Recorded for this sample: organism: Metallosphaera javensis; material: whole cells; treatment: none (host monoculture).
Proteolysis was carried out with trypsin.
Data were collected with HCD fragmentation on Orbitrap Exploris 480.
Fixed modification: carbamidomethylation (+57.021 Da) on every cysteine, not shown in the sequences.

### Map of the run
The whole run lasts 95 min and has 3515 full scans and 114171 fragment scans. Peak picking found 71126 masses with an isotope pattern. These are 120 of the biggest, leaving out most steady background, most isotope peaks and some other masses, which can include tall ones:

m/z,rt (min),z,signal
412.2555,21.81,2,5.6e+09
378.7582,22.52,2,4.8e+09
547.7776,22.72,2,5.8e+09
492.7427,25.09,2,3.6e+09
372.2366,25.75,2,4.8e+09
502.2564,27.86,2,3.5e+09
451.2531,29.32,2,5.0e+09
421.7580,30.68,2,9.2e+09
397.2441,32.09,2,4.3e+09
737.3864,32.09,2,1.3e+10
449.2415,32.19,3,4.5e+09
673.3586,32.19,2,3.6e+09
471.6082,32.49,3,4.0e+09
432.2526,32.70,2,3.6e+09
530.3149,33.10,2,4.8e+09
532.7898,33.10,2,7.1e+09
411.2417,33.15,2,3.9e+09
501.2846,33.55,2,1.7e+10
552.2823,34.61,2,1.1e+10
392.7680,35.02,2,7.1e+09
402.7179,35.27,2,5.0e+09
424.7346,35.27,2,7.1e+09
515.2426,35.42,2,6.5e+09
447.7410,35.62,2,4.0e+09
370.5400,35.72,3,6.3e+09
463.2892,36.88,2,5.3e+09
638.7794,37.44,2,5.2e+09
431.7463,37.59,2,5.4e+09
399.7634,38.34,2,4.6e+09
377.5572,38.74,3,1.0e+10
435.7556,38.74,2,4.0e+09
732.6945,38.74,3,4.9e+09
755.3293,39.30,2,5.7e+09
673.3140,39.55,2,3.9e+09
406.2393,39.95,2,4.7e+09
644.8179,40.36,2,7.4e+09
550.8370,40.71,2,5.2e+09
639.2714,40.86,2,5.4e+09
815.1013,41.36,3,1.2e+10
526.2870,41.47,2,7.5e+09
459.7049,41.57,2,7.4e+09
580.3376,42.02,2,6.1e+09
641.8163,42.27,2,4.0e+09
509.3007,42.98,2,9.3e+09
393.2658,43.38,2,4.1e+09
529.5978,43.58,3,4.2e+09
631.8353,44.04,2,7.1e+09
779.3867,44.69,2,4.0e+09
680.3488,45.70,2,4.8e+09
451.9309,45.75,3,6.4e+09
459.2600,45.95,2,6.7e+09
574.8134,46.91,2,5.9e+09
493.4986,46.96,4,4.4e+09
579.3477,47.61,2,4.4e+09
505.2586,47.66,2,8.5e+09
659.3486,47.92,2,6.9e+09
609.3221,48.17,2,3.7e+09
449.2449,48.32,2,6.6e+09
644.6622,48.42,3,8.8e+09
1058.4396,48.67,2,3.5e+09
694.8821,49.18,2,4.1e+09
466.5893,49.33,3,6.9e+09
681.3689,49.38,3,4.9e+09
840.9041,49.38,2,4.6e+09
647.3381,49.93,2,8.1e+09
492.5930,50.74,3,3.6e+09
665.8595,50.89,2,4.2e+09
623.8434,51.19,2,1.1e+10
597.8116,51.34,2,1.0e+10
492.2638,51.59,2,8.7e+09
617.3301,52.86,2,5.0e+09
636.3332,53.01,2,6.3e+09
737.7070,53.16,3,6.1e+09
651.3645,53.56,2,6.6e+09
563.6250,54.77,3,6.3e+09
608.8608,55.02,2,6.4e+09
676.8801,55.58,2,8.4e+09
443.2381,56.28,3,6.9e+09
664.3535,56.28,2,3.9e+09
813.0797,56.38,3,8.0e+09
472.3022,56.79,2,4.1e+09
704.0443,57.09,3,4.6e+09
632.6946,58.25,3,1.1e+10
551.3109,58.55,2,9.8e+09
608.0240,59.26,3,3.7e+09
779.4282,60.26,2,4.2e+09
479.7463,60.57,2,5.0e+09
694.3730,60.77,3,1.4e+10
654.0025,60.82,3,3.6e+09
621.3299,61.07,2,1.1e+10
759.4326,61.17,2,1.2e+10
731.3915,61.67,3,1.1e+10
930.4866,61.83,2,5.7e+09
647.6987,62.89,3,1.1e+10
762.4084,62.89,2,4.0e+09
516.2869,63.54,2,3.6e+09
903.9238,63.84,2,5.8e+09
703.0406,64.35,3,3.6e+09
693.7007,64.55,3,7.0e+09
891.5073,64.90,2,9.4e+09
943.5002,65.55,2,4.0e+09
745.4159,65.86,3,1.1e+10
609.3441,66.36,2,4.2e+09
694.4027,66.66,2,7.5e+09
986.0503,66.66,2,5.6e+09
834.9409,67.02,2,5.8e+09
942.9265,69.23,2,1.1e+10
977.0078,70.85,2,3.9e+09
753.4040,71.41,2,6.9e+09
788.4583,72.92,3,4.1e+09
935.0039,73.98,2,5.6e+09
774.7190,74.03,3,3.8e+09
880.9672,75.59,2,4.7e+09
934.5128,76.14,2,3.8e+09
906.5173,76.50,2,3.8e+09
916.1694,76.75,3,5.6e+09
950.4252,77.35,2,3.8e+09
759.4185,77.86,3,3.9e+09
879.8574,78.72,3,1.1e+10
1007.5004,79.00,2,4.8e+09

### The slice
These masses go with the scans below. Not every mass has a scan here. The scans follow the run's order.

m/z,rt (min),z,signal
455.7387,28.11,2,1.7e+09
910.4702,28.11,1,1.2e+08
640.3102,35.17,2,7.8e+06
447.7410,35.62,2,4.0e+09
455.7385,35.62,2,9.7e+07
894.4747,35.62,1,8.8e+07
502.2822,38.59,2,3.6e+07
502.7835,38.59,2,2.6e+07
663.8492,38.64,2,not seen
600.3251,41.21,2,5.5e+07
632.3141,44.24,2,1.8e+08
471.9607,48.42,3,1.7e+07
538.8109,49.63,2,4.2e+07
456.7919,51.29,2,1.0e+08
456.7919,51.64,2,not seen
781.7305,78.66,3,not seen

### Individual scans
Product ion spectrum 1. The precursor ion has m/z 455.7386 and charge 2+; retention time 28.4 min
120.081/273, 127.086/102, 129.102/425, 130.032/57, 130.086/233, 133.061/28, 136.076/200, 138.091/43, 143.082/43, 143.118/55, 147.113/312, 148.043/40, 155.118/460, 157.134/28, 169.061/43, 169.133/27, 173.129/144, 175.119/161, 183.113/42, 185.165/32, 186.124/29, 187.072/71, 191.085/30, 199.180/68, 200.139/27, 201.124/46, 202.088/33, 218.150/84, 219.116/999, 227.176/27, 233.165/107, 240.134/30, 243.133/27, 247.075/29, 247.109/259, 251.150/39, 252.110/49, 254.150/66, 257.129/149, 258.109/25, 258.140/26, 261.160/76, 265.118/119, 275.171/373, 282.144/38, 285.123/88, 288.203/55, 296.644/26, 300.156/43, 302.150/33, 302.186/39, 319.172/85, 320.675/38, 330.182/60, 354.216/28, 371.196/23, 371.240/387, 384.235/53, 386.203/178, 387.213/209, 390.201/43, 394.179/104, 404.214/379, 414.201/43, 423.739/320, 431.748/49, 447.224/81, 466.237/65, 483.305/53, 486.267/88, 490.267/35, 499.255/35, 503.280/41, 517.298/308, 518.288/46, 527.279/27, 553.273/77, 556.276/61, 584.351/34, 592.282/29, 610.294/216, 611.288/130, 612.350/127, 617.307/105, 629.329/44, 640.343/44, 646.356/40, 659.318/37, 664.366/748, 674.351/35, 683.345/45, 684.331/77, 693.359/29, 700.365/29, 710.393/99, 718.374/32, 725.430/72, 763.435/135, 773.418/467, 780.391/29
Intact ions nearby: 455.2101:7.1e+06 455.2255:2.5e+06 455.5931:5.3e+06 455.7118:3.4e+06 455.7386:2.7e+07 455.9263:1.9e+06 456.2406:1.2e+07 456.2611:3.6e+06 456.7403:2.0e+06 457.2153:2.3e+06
Proposed sequence: M(ox)VFIEGAK (almost certain)
Peak labels:
120.081 → Imm-F
129.102 → y1-H2O
130.086 → y1-NH3
147.113 → y1
169.061 → internal EG-H2O
183.113 → b2-CH4SO
187.072 → internal EG
200.139 → y2-H2O
201.124 → y2-NH3
218.150 → y2
219.116 → a2
233.165 → internal FI-CO
243.133 → internal IE
247.109 → b2
258.109 → internal EGA
261.160 → internal FI
275.171 → y3
282.144 → internal IEG-H2O
300.156 → internal IEG
330.182 → b3-CH4SO
386.203 → y4-H2O
390.201 → internal FIE
394.179 → b3
404.214 → y4
423.739 → prec-CH4SO++
447.224 → prec-NH3++
517.298 → y5
629.329 → b6-CH4SO
646.356 → y6-H2O
664.366 → y6
700.365 → b7-CH4SO
763.435 → y7

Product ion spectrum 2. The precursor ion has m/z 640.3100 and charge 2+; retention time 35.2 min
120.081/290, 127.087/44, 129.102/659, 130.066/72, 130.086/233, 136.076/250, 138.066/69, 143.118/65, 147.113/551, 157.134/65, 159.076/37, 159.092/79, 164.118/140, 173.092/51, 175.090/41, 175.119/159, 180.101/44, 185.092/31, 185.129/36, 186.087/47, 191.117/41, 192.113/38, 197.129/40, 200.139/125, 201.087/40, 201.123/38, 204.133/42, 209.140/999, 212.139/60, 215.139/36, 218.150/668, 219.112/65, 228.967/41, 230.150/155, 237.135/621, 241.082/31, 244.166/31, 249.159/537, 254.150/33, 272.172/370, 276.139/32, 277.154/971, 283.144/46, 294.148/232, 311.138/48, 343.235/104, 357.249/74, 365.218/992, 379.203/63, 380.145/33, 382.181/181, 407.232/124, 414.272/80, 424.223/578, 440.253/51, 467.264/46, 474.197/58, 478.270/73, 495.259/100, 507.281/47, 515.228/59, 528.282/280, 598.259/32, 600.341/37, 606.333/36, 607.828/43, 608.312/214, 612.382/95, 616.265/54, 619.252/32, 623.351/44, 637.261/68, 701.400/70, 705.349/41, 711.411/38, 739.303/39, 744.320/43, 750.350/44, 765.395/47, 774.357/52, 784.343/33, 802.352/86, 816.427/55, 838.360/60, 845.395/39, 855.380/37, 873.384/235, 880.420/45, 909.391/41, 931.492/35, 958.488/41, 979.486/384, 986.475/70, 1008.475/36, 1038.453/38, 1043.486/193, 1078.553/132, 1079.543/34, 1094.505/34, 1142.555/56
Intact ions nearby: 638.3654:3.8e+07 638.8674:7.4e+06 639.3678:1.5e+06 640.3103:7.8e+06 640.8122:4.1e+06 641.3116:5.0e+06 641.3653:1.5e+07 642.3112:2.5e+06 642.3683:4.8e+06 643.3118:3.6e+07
Proposed sequence: HVYDTWALM(ox)K (almost certain)
Peak labels:
129.102 → y1-H2O
130.086 → y1-NH3
136.076 → Imm-Y
147.113 → y1
159.092 → Imm-W
209.140 → a2
230.150 → y2-CH4SO
237.135 → b2
276.139 → y2-H2O
294.148 → y2
343.235 → y3-CH4SO
380.145 → internal YDT
407.232 → y3
414.272 → y4-CH4SO
474.197 → internal DTWA
478.270 → y4
515.228 → b4
598.259 → b5-H2O
608.312 → prec-CH4SO++
701.400 → y6-CH4SO
765.395 → y6
774.357 → a6
784.343 → b6-H2O
802.352 → b6
816.427 → y7-CH4SO
845.395 → a7
855.380 → b7-H2O
873.384 → b7
880.420 → y7
979.486 → y8-CH4SO
986.475 → b8
1043.486 → y8
1078.553 → y9-CH4SO
1142.555 → y9

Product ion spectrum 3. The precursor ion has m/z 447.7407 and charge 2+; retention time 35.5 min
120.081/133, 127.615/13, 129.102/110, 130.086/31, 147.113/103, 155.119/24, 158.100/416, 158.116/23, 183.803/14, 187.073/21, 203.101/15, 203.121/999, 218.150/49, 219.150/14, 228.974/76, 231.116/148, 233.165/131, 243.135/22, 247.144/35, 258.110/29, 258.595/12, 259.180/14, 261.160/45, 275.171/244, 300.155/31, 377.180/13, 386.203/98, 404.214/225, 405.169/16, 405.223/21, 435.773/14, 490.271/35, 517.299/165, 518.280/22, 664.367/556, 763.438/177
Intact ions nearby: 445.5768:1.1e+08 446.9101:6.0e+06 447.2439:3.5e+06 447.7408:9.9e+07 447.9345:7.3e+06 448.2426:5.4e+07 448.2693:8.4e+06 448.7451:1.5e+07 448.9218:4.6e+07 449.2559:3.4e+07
Against scan 1, the neutral mass is about 16.00 Da lighter. Recurring here: scan 1's y1, y2, y3, y4, y5, y6 and y7. Shifted by that mass: scan 1's b2 to 231.116.
Proposed sequence: MVFIEGAK (almost certain)
Peak labels:
120.081 → Imm-F
129.102 → y1-H2O
130.086 → y1-NH3
147.113 → y1
187.073 → internal EG
203.121 → a2
218.150 → y2
219.150 → internal VF-CO
231.116 → b2
233.165 → internal FI-CO
243.135 → internal IE
247.144 → internal VF
258.110 → internal EGA
261.160 → internal FI
275.171 → y3
300.155 → internal IEG
386.203 → y4-H2O
404.214 → y4
517.299 → y5
664.367 → y6
763.438 → y7

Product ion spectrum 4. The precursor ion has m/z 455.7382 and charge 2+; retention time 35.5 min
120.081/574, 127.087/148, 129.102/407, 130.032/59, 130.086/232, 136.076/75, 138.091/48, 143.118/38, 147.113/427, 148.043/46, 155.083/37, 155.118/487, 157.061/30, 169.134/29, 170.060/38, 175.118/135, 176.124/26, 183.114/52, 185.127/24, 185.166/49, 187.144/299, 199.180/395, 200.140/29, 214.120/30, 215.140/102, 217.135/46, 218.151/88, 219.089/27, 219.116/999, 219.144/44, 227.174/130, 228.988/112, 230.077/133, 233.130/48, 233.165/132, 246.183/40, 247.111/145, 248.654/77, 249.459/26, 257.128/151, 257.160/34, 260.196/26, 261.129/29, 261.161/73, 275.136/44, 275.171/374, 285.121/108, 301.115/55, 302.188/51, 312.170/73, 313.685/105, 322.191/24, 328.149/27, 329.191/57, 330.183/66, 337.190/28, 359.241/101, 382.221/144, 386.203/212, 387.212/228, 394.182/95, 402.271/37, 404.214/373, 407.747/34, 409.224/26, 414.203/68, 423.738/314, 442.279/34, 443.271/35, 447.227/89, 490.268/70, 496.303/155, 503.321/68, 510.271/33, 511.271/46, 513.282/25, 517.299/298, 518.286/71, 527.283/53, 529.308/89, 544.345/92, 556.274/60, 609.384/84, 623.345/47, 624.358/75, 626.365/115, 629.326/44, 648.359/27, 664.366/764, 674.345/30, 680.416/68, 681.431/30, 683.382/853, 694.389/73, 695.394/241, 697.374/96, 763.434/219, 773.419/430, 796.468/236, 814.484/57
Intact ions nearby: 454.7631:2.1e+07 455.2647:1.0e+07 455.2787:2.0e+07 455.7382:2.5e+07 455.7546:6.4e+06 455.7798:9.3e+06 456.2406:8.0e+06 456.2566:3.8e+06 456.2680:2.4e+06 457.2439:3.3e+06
Same precursor as scan 1, but 7 min later. Recurring here: scan 1's b3, y1, y2, y3, y4, y5, y6 and y7.
Proposed sequence: M(ox)VFIEGAK (almost certain)
Peak labels:
120.081 → Imm-F
129.102 → y1-H2O
130.086 → y1-NH3
147.113 → y1
183.114 → b2-CH4SO
200.140 → y2-H2O
218.151 → y2
219.116 → a2
247.111 → b2
257.160 → y3-H2O
275.171 → y3
330.183 → b3-CH4SO
382.221 → y7++
386.203 → y4-H2O
394.182 → b3
404.214 → y4
423.738 → prec-CH4SO++
447.227 → prec-NH3++
517.299 → y5
629.326 → b6-CH4SO
664.366 → y6
763.434 → y7

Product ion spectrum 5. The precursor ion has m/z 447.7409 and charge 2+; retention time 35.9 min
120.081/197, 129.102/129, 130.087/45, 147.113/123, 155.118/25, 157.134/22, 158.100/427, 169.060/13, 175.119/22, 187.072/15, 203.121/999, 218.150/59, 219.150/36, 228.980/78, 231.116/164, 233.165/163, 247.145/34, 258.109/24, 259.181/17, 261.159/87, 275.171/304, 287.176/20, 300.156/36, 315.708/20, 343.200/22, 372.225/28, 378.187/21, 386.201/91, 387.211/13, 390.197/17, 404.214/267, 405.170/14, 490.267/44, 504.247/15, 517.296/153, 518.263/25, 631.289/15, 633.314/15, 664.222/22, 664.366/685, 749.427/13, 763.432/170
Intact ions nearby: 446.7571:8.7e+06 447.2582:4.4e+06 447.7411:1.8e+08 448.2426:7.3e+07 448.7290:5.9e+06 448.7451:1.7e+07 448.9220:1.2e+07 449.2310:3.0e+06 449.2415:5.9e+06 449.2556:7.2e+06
Same precursor as scan 3 and at about the same time. The peaks in common include that scan's b2, y1, y2, y3, y4, y5, y6 and y7.
Proposed sequence: MVFIEGAK (almost certain)
Peak labels:
120.081 → Imm-F
129.102 → y1-H2O
130.087 → y1-NH3
147.113 → y1
169.060 → internal EG-H2O
187.072 → internal EG
203.121 → a2
218.150 → y2
219.150 → internal VF-CO
231.116 → b2
233.165 → internal FI-CO
247.145 → internal VF
258.109 → internal EGA
261.159 → internal FI
275.171 → y3
300.156 → internal IEG
378.187 → b3
386.201 → y4-H2O
404.214 → y4
517.296 → y5
664.366 → y6
763.432 → y7

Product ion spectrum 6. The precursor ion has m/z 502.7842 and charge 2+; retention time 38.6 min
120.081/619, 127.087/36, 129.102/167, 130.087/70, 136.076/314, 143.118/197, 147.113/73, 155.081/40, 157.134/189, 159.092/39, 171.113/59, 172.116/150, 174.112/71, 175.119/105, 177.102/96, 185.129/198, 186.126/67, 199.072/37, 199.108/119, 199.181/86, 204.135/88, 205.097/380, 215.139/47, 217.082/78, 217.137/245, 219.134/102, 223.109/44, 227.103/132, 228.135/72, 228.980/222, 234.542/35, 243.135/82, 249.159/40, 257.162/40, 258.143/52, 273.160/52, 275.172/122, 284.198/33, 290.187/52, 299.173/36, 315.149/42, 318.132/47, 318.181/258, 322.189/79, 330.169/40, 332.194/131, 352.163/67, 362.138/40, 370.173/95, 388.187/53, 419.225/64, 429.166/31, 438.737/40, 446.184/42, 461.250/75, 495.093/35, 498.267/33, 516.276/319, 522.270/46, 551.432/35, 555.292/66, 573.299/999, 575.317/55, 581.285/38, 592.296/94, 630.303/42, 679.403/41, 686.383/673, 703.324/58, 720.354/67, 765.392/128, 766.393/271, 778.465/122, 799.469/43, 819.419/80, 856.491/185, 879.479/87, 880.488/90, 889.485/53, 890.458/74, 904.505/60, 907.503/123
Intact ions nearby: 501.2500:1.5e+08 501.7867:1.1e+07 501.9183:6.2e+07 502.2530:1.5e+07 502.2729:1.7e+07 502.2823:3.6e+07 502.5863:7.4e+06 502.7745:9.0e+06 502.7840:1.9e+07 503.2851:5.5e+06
Proposed sequence: FGILGPSGAGK with an M+1 precursor (almost certain)
Peak labels:
120.081 → Imm-F
127.087 → internal GP-CO
129.102 → y1-H2O
130.087 → y1-NH3
143.118 → internal GI-CO
147.113 → y1
155.081 → internal GP
171.113 → internal GI
177.102 → a2
186.126 → y2-H2O
204.135 → y2
205.097 → b2
257.162 → y3-H2O
258.143 → y3-NH3
275.172 → y3
284.198 → internal GIL
290.187 → a3
318.181 → b3
332.194 → y4
370.173 → internal PSGAG
419.225 → y5
498.267 → y6-H2O
516.276 → y6
555.292 → y7-H2O
573.299 → y7
686.383 → y8
799.469 → y9
856.491 → y10

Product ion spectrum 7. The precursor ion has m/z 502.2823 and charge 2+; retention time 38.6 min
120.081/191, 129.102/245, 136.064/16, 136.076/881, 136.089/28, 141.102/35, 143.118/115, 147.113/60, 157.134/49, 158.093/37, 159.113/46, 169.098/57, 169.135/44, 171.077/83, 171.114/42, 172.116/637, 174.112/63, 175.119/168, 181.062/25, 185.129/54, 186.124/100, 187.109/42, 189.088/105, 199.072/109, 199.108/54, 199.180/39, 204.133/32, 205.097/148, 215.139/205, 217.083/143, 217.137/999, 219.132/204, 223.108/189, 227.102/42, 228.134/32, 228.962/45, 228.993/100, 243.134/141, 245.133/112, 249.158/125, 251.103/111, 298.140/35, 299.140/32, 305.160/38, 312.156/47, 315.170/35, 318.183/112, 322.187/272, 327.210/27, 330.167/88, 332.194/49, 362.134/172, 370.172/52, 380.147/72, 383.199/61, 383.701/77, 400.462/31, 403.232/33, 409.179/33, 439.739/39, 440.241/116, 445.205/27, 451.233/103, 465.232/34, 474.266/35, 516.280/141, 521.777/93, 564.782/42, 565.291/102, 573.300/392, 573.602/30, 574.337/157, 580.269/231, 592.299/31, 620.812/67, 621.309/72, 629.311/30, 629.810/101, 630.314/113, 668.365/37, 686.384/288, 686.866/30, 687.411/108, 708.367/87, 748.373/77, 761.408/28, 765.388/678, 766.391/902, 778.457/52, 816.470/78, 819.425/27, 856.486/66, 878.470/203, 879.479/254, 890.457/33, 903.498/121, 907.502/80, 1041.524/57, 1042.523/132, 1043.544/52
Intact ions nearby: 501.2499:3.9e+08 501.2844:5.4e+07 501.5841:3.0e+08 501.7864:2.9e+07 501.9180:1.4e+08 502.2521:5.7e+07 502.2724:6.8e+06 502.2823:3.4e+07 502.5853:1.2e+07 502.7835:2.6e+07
Proposed sequence: FGILGPSGAGK (highly likely)
Peak labels:
120.081 → Imm-F
129.102 → y1-H2O
147.113 → y1
186.124 → y2-H2O
187.109 → y2-NH3
204.133 → y2
205.097 → b2
315.170 → y4-NH3
318.183 → b3
332.194 → y4
516.280 → y6
573.300 → y7
668.365 → y8-H2O
686.384 → y8
856.486 → y10

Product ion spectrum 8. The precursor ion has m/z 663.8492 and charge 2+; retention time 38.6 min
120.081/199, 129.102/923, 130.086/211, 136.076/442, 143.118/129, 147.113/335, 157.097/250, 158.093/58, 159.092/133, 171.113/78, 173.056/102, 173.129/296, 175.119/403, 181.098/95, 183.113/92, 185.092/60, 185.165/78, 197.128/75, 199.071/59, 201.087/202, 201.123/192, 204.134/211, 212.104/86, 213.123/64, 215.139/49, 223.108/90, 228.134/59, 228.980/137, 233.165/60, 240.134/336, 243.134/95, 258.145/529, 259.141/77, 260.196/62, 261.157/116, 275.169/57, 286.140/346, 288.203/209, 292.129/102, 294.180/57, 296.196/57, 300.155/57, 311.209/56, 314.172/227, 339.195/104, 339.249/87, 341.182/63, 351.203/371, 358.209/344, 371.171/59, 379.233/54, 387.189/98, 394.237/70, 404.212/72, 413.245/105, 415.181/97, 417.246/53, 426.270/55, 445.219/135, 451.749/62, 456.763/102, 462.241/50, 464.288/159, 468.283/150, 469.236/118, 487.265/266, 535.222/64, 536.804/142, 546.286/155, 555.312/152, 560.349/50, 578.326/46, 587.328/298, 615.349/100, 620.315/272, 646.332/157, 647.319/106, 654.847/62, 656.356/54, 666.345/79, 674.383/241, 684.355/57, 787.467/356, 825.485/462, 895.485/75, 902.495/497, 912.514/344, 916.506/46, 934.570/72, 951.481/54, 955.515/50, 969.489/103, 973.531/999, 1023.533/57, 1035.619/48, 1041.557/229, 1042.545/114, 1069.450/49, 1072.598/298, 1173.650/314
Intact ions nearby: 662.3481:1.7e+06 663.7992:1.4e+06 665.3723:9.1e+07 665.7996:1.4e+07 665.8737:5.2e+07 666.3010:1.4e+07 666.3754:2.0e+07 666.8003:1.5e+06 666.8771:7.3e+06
Proposed sequence: DGLESPLKEPNK (almost certain)
Peak labels:
129.102 → y1-H2O
130.086 → y1-NH3
147.113 → y1
173.056 → b2
258.145 → a3
261.157 → y2
286.140 → b3
300.155 → internal GLE
341.182 → y3-NH3
358.209 → y3
387.189 → a4
413.245 → y7++
415.181 → b4
426.270 → internal SPLK
456.763 → y8++
468.283 → internal PLKE
469.236 → y4-H2O
615.349 → y5
654.847 → prec-H2O++
825.485 → y7
895.485 → y8-NH3
912.514 → y8
951.481 → b9-H2O
969.489 → b9
1041.557 → y9

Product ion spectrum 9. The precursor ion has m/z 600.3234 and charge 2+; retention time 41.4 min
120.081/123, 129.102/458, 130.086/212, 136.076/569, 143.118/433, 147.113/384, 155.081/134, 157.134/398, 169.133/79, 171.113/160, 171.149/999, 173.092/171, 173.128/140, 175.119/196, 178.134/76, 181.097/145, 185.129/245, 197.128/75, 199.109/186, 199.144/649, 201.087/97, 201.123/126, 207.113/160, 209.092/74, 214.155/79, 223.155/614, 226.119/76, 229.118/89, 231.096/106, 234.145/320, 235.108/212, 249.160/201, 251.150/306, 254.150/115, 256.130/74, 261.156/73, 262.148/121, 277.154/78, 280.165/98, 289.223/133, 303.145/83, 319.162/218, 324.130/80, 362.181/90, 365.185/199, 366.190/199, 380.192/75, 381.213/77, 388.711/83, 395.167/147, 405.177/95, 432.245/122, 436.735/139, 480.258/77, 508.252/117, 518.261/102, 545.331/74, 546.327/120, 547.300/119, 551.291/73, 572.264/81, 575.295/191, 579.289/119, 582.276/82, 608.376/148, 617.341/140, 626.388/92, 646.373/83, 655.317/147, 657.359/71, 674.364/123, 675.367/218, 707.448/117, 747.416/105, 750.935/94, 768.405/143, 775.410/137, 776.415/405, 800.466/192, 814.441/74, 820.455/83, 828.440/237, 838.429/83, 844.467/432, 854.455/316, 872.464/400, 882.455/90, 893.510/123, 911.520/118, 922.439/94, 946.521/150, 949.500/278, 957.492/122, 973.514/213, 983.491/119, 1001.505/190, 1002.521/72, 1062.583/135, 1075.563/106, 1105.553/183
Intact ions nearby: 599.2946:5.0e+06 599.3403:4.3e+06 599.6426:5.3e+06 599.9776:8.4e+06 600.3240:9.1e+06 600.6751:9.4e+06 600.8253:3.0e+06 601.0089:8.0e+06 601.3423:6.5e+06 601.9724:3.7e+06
Proposed sequence: HIEFQLIGDK (almost certain)
Peak labels:
120.081 → Imm-F
129.102 → y1-H2O
130.086 → y1-NH3
147.113 → y1
223.155 → a2
251.150 → b2
319.162 → y3
362.181 → b3-H2O
380.192 → b3
432.245 → y4
518.261 → b9-H2O++
545.331 → y5
655.317 → b5
768.405 → b6
820.455 → y7
949.500 → y8
1062.583 → y9

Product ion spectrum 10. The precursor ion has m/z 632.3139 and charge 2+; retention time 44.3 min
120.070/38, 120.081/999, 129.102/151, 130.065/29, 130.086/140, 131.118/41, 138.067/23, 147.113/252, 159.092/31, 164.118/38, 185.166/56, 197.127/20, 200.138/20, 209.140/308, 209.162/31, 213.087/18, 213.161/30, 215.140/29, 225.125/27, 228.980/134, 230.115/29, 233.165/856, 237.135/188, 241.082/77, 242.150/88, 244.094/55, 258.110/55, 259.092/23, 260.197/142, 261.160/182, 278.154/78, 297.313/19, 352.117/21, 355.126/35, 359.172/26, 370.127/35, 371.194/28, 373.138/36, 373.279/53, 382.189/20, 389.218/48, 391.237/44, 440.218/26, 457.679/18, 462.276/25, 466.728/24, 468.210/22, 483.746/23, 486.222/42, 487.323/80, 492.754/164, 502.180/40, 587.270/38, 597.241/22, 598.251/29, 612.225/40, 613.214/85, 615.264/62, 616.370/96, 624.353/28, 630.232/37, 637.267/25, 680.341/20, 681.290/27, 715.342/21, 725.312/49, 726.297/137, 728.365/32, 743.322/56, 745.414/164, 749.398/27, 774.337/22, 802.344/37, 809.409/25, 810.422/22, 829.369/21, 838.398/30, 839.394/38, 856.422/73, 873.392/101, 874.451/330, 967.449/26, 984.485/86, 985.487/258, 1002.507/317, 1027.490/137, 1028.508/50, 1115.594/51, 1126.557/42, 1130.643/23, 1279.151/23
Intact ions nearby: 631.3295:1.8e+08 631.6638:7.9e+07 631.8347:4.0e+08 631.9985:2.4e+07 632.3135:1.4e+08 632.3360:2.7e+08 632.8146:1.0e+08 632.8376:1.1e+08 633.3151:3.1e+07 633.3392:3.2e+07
Relative to scan 2, the neutral mass is about 15.99 Da lighter. The peaks in common include scan 2's b2, b6, b7 and y1. Moved by the same mass: that scan's y2 to 278.154, y3 to 391.237, y4 to 462.276, y6 to 749.398, y8 to 1027.490.
Proposed sequence: HVYDTWALMK (almost certain)
Peak labels:
129.102 → y1-H2O
130.086 → y1-NH3
147.113 → y1
159.092 → Imm-W
209.140 → a2
237.135 → b2
278.154 → y2
382.189 → b3-H2O
391.237 → y3
462.276 → y4
598.251 → b5-H2O
749.398 → y6
802.344 → b6
873.392 → b7
1027.490 → y8
1126.557 → y9
Looks chimeric with: FLQEEENIIK (2+), giving y2 260.197, b2 261.160, y3 373.279, b3 389.218, y4 487.323, y5 616.370, y6 745.414, y7 874.451, y8 1002.507, y9 1115.594

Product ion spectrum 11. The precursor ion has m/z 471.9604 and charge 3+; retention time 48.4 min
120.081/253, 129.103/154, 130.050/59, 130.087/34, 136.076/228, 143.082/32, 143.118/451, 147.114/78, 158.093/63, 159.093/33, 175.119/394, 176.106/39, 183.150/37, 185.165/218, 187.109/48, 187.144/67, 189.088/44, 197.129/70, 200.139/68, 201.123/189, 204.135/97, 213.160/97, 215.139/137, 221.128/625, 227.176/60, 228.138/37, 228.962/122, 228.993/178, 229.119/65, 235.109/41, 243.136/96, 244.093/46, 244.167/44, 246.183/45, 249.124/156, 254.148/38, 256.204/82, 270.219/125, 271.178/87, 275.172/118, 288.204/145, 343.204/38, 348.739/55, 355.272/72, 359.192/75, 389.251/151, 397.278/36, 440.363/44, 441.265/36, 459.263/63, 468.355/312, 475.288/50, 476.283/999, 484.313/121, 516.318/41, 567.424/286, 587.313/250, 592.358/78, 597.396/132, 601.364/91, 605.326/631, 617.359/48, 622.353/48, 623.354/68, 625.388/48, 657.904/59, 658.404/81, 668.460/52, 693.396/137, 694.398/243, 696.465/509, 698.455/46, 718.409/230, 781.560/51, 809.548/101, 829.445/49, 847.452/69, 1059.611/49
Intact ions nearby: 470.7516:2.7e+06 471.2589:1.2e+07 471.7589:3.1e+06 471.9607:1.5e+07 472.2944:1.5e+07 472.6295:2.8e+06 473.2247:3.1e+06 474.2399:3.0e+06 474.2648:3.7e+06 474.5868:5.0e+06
Proposed sequence: VIK(me)LVELESTIR (highly likely)
Peak labels:
158.093 → y1-NH3
175.119 → y1
185.165 → a2
187.144 → internal TI-CO
189.088 → internal ST
197.129 → internal TI-H2O
201.123 → internal VE-CO
213.160 → b2
215.139 → internal TI
229.119 → internal VE
243.136 → internal EL
256.204 → internal IK(me)
271.178 → y2-NH3
288.204 → y2
348.739 → b6++
355.272 → b3
389.251 → y3
440.363 → a4
468.355 → b4
476.283 → y4
484.313 → internal K(me)LVE
567.424 → b5
587.313 → y5-H2O
592.358 → y10-H2O++
601.364 → y10++
605.326 → y5
657.904 → y11++
658.404 → y11++ M+1
696.465 → b6
718.409 → y6
781.560 → a7
809.548 → b7
829.445 → y7-H2O
847.452 → y7
1059.611 → y9

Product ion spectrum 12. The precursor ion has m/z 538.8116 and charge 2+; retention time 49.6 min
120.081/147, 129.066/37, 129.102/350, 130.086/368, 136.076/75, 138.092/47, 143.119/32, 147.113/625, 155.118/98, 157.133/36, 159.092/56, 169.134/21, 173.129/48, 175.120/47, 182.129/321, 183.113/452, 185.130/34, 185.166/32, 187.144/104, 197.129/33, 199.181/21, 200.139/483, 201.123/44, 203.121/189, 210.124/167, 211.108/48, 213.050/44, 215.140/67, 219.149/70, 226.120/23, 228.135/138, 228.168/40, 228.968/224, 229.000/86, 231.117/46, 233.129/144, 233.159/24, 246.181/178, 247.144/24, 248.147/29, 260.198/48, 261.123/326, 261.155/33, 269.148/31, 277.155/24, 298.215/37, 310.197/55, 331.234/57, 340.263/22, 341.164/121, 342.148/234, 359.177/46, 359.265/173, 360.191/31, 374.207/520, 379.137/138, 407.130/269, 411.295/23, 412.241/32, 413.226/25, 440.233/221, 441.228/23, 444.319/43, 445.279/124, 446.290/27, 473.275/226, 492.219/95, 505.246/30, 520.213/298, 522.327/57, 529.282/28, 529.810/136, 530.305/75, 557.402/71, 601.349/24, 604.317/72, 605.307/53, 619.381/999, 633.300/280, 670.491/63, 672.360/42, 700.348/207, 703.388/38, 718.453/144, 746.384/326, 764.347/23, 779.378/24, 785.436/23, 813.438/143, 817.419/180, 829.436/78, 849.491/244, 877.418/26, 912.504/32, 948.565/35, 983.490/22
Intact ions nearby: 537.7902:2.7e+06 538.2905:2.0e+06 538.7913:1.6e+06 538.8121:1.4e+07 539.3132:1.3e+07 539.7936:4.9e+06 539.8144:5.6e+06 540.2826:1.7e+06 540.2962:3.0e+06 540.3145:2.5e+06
Proposed sequence: QVMVPYLVK (almost certain)
Peak labels:
129.102 → y1-H2O
130.086 → y1-NH3
136.076 → Imm-Y
147.113 → y1
169.134 → internal VP-CO
197.129 → internal VP
200.139 → a2
203.121 → internal VM-CO
210.124 → b2-H2O
211.108 → b2-NH3
228.135 → b2
231.117 → internal VM
233.129 → internal PY-CO
246.181 → y2
261.123 → internal PY
277.155 → internal YL
310.197 → y5++
341.164 → b3-H2O
342.148 → b3-NH3
359.177 → b3
359.265 → y3
360.191 → internal VPY
374.207 → internal PYL
440.233 → b4-H2O
473.275 → internal VPYL
522.327 → y4
529.810 → prec-H2O++
530.305 → prec-NH3++
619.381 → y5
700.348 → b6-H2O
718.453 → y6
813.438 → b7-H2O
849.491 → y7
912.504 → b8-H2O
948.565 → y8

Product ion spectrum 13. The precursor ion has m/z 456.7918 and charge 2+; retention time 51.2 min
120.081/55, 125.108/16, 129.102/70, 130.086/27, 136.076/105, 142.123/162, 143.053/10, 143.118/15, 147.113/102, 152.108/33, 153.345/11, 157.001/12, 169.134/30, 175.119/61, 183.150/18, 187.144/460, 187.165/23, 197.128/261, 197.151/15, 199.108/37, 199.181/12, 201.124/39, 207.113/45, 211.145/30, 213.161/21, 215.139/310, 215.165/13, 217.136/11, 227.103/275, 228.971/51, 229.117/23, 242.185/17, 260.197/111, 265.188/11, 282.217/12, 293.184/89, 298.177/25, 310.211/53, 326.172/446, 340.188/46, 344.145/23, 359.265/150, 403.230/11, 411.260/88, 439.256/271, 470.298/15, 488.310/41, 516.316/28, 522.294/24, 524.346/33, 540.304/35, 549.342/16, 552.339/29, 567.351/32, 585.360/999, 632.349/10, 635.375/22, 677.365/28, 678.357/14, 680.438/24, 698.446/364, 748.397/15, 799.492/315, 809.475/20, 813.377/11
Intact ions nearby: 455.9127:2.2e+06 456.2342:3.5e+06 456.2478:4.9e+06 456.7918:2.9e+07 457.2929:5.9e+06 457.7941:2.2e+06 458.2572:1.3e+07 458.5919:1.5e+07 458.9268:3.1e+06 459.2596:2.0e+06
Proposed sequence: ITIPEVLK (more likely than not) / ITIPEVIK (less likely)
Peak labels, assuming the first:
129.102 → y1-H2O
130.086 → y1-NH3
147.113 → y1
183.150 → internal IP-CO
187.144 → a2
197.128 → b2-H2O
199.108 → internal PE-CO
201.124 → internal EV-CO
211.145 → internal IP
213.161 → internal VL
215.139 → b2
227.103 → internal PE
229.117 → internal EV
242.185 → y2-H2O
260.197 → y2
293.184 → y5++
310.211 → b3-H2O
326.172 → internal PEV
340.188 → internal IPE
359.265 → y3
439.256 → internal IPEV
470.298 → y4-H2O
488.310 → y4
567.351 → y5-H2O
585.360 → y5
635.375 → b6-H2O
680.438 → y6-H2O
698.446 → y6
799.492 → y7

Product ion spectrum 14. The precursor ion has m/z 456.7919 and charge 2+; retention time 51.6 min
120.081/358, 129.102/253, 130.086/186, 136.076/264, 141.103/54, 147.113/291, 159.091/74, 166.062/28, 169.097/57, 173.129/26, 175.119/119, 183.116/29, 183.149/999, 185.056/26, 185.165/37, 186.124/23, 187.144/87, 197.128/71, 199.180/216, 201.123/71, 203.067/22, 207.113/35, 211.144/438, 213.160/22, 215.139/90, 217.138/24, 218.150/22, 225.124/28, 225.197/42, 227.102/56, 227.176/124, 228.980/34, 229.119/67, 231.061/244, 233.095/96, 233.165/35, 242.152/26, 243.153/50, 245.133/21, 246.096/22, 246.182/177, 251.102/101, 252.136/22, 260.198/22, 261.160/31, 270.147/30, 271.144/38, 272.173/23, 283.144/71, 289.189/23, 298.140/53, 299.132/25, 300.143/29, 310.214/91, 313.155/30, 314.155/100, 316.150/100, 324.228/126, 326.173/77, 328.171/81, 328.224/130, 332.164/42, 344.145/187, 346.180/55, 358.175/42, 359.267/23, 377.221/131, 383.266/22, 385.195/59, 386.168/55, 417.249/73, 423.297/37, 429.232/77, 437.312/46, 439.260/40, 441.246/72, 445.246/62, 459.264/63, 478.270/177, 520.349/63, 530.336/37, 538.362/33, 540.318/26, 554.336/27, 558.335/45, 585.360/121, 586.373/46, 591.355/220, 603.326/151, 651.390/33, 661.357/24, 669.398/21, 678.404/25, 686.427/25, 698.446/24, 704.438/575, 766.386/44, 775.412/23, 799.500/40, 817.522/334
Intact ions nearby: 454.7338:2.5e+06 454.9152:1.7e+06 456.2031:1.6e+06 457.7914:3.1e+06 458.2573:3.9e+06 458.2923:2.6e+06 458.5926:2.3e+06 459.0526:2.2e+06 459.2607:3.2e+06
Proposed sequence: ITIPEVLK (about even) / ITIPEVIK (less likely)
Peak labels, assuming the first:
129.102 → y1-H2O
130.086 → y1-NH3
147.113 → y1
187.144 → a2
197.128 → b2-H2O
215.139 → b2
260.198 → y2
310.214 → b3-H2O
328.224 → b3
359.267 → y3
585.360 → y5
698.446 → y6
799.500 → y7

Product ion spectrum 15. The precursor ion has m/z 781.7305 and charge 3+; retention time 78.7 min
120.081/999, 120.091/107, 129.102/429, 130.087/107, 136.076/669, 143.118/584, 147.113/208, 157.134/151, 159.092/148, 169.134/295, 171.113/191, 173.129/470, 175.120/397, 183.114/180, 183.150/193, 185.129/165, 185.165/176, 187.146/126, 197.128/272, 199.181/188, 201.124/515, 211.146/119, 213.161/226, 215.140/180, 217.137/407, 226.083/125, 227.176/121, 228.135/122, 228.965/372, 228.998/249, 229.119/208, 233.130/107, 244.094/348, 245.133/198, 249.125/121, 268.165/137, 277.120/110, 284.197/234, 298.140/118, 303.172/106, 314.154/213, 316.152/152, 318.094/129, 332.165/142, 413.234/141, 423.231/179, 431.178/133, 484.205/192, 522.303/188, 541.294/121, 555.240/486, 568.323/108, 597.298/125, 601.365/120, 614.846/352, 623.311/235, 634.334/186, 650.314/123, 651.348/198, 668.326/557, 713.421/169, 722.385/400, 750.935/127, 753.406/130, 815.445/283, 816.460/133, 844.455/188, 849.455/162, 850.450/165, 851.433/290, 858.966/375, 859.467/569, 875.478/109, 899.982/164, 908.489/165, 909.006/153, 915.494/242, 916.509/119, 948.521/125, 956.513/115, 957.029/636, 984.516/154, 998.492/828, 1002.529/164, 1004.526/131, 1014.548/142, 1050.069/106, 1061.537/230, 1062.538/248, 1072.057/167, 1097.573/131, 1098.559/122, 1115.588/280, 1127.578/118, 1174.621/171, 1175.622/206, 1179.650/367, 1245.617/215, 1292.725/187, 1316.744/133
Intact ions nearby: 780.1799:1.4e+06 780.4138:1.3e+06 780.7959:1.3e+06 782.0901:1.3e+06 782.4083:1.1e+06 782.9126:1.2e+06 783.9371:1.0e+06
Proposed sequence: none found

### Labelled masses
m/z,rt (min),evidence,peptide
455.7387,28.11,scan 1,M(ox)VFIEGAK
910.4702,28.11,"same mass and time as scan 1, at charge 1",M(ox)VFIEGAK
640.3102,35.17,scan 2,HVYDTWALM(ox)K
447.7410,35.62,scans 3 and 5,MVFIEGAK
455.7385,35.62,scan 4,M(ox)VFIEGAK
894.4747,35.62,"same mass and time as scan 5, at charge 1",MVFIEGAK
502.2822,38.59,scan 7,FGILGPSGAGK
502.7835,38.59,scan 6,FGILGPSGAGK with an M+1 precursor
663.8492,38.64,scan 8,DGLESPLKEPNK
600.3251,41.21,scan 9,HIEFQLIGDK
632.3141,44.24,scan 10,HVYDTWALMK
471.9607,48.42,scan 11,VIK(me)LVELESTIR
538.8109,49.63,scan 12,QVMVPYLVK
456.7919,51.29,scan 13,ITIPEVLK (I or L uncertain)
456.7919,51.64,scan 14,ITIPEVLK (I or L uncertain)
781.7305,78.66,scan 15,unknown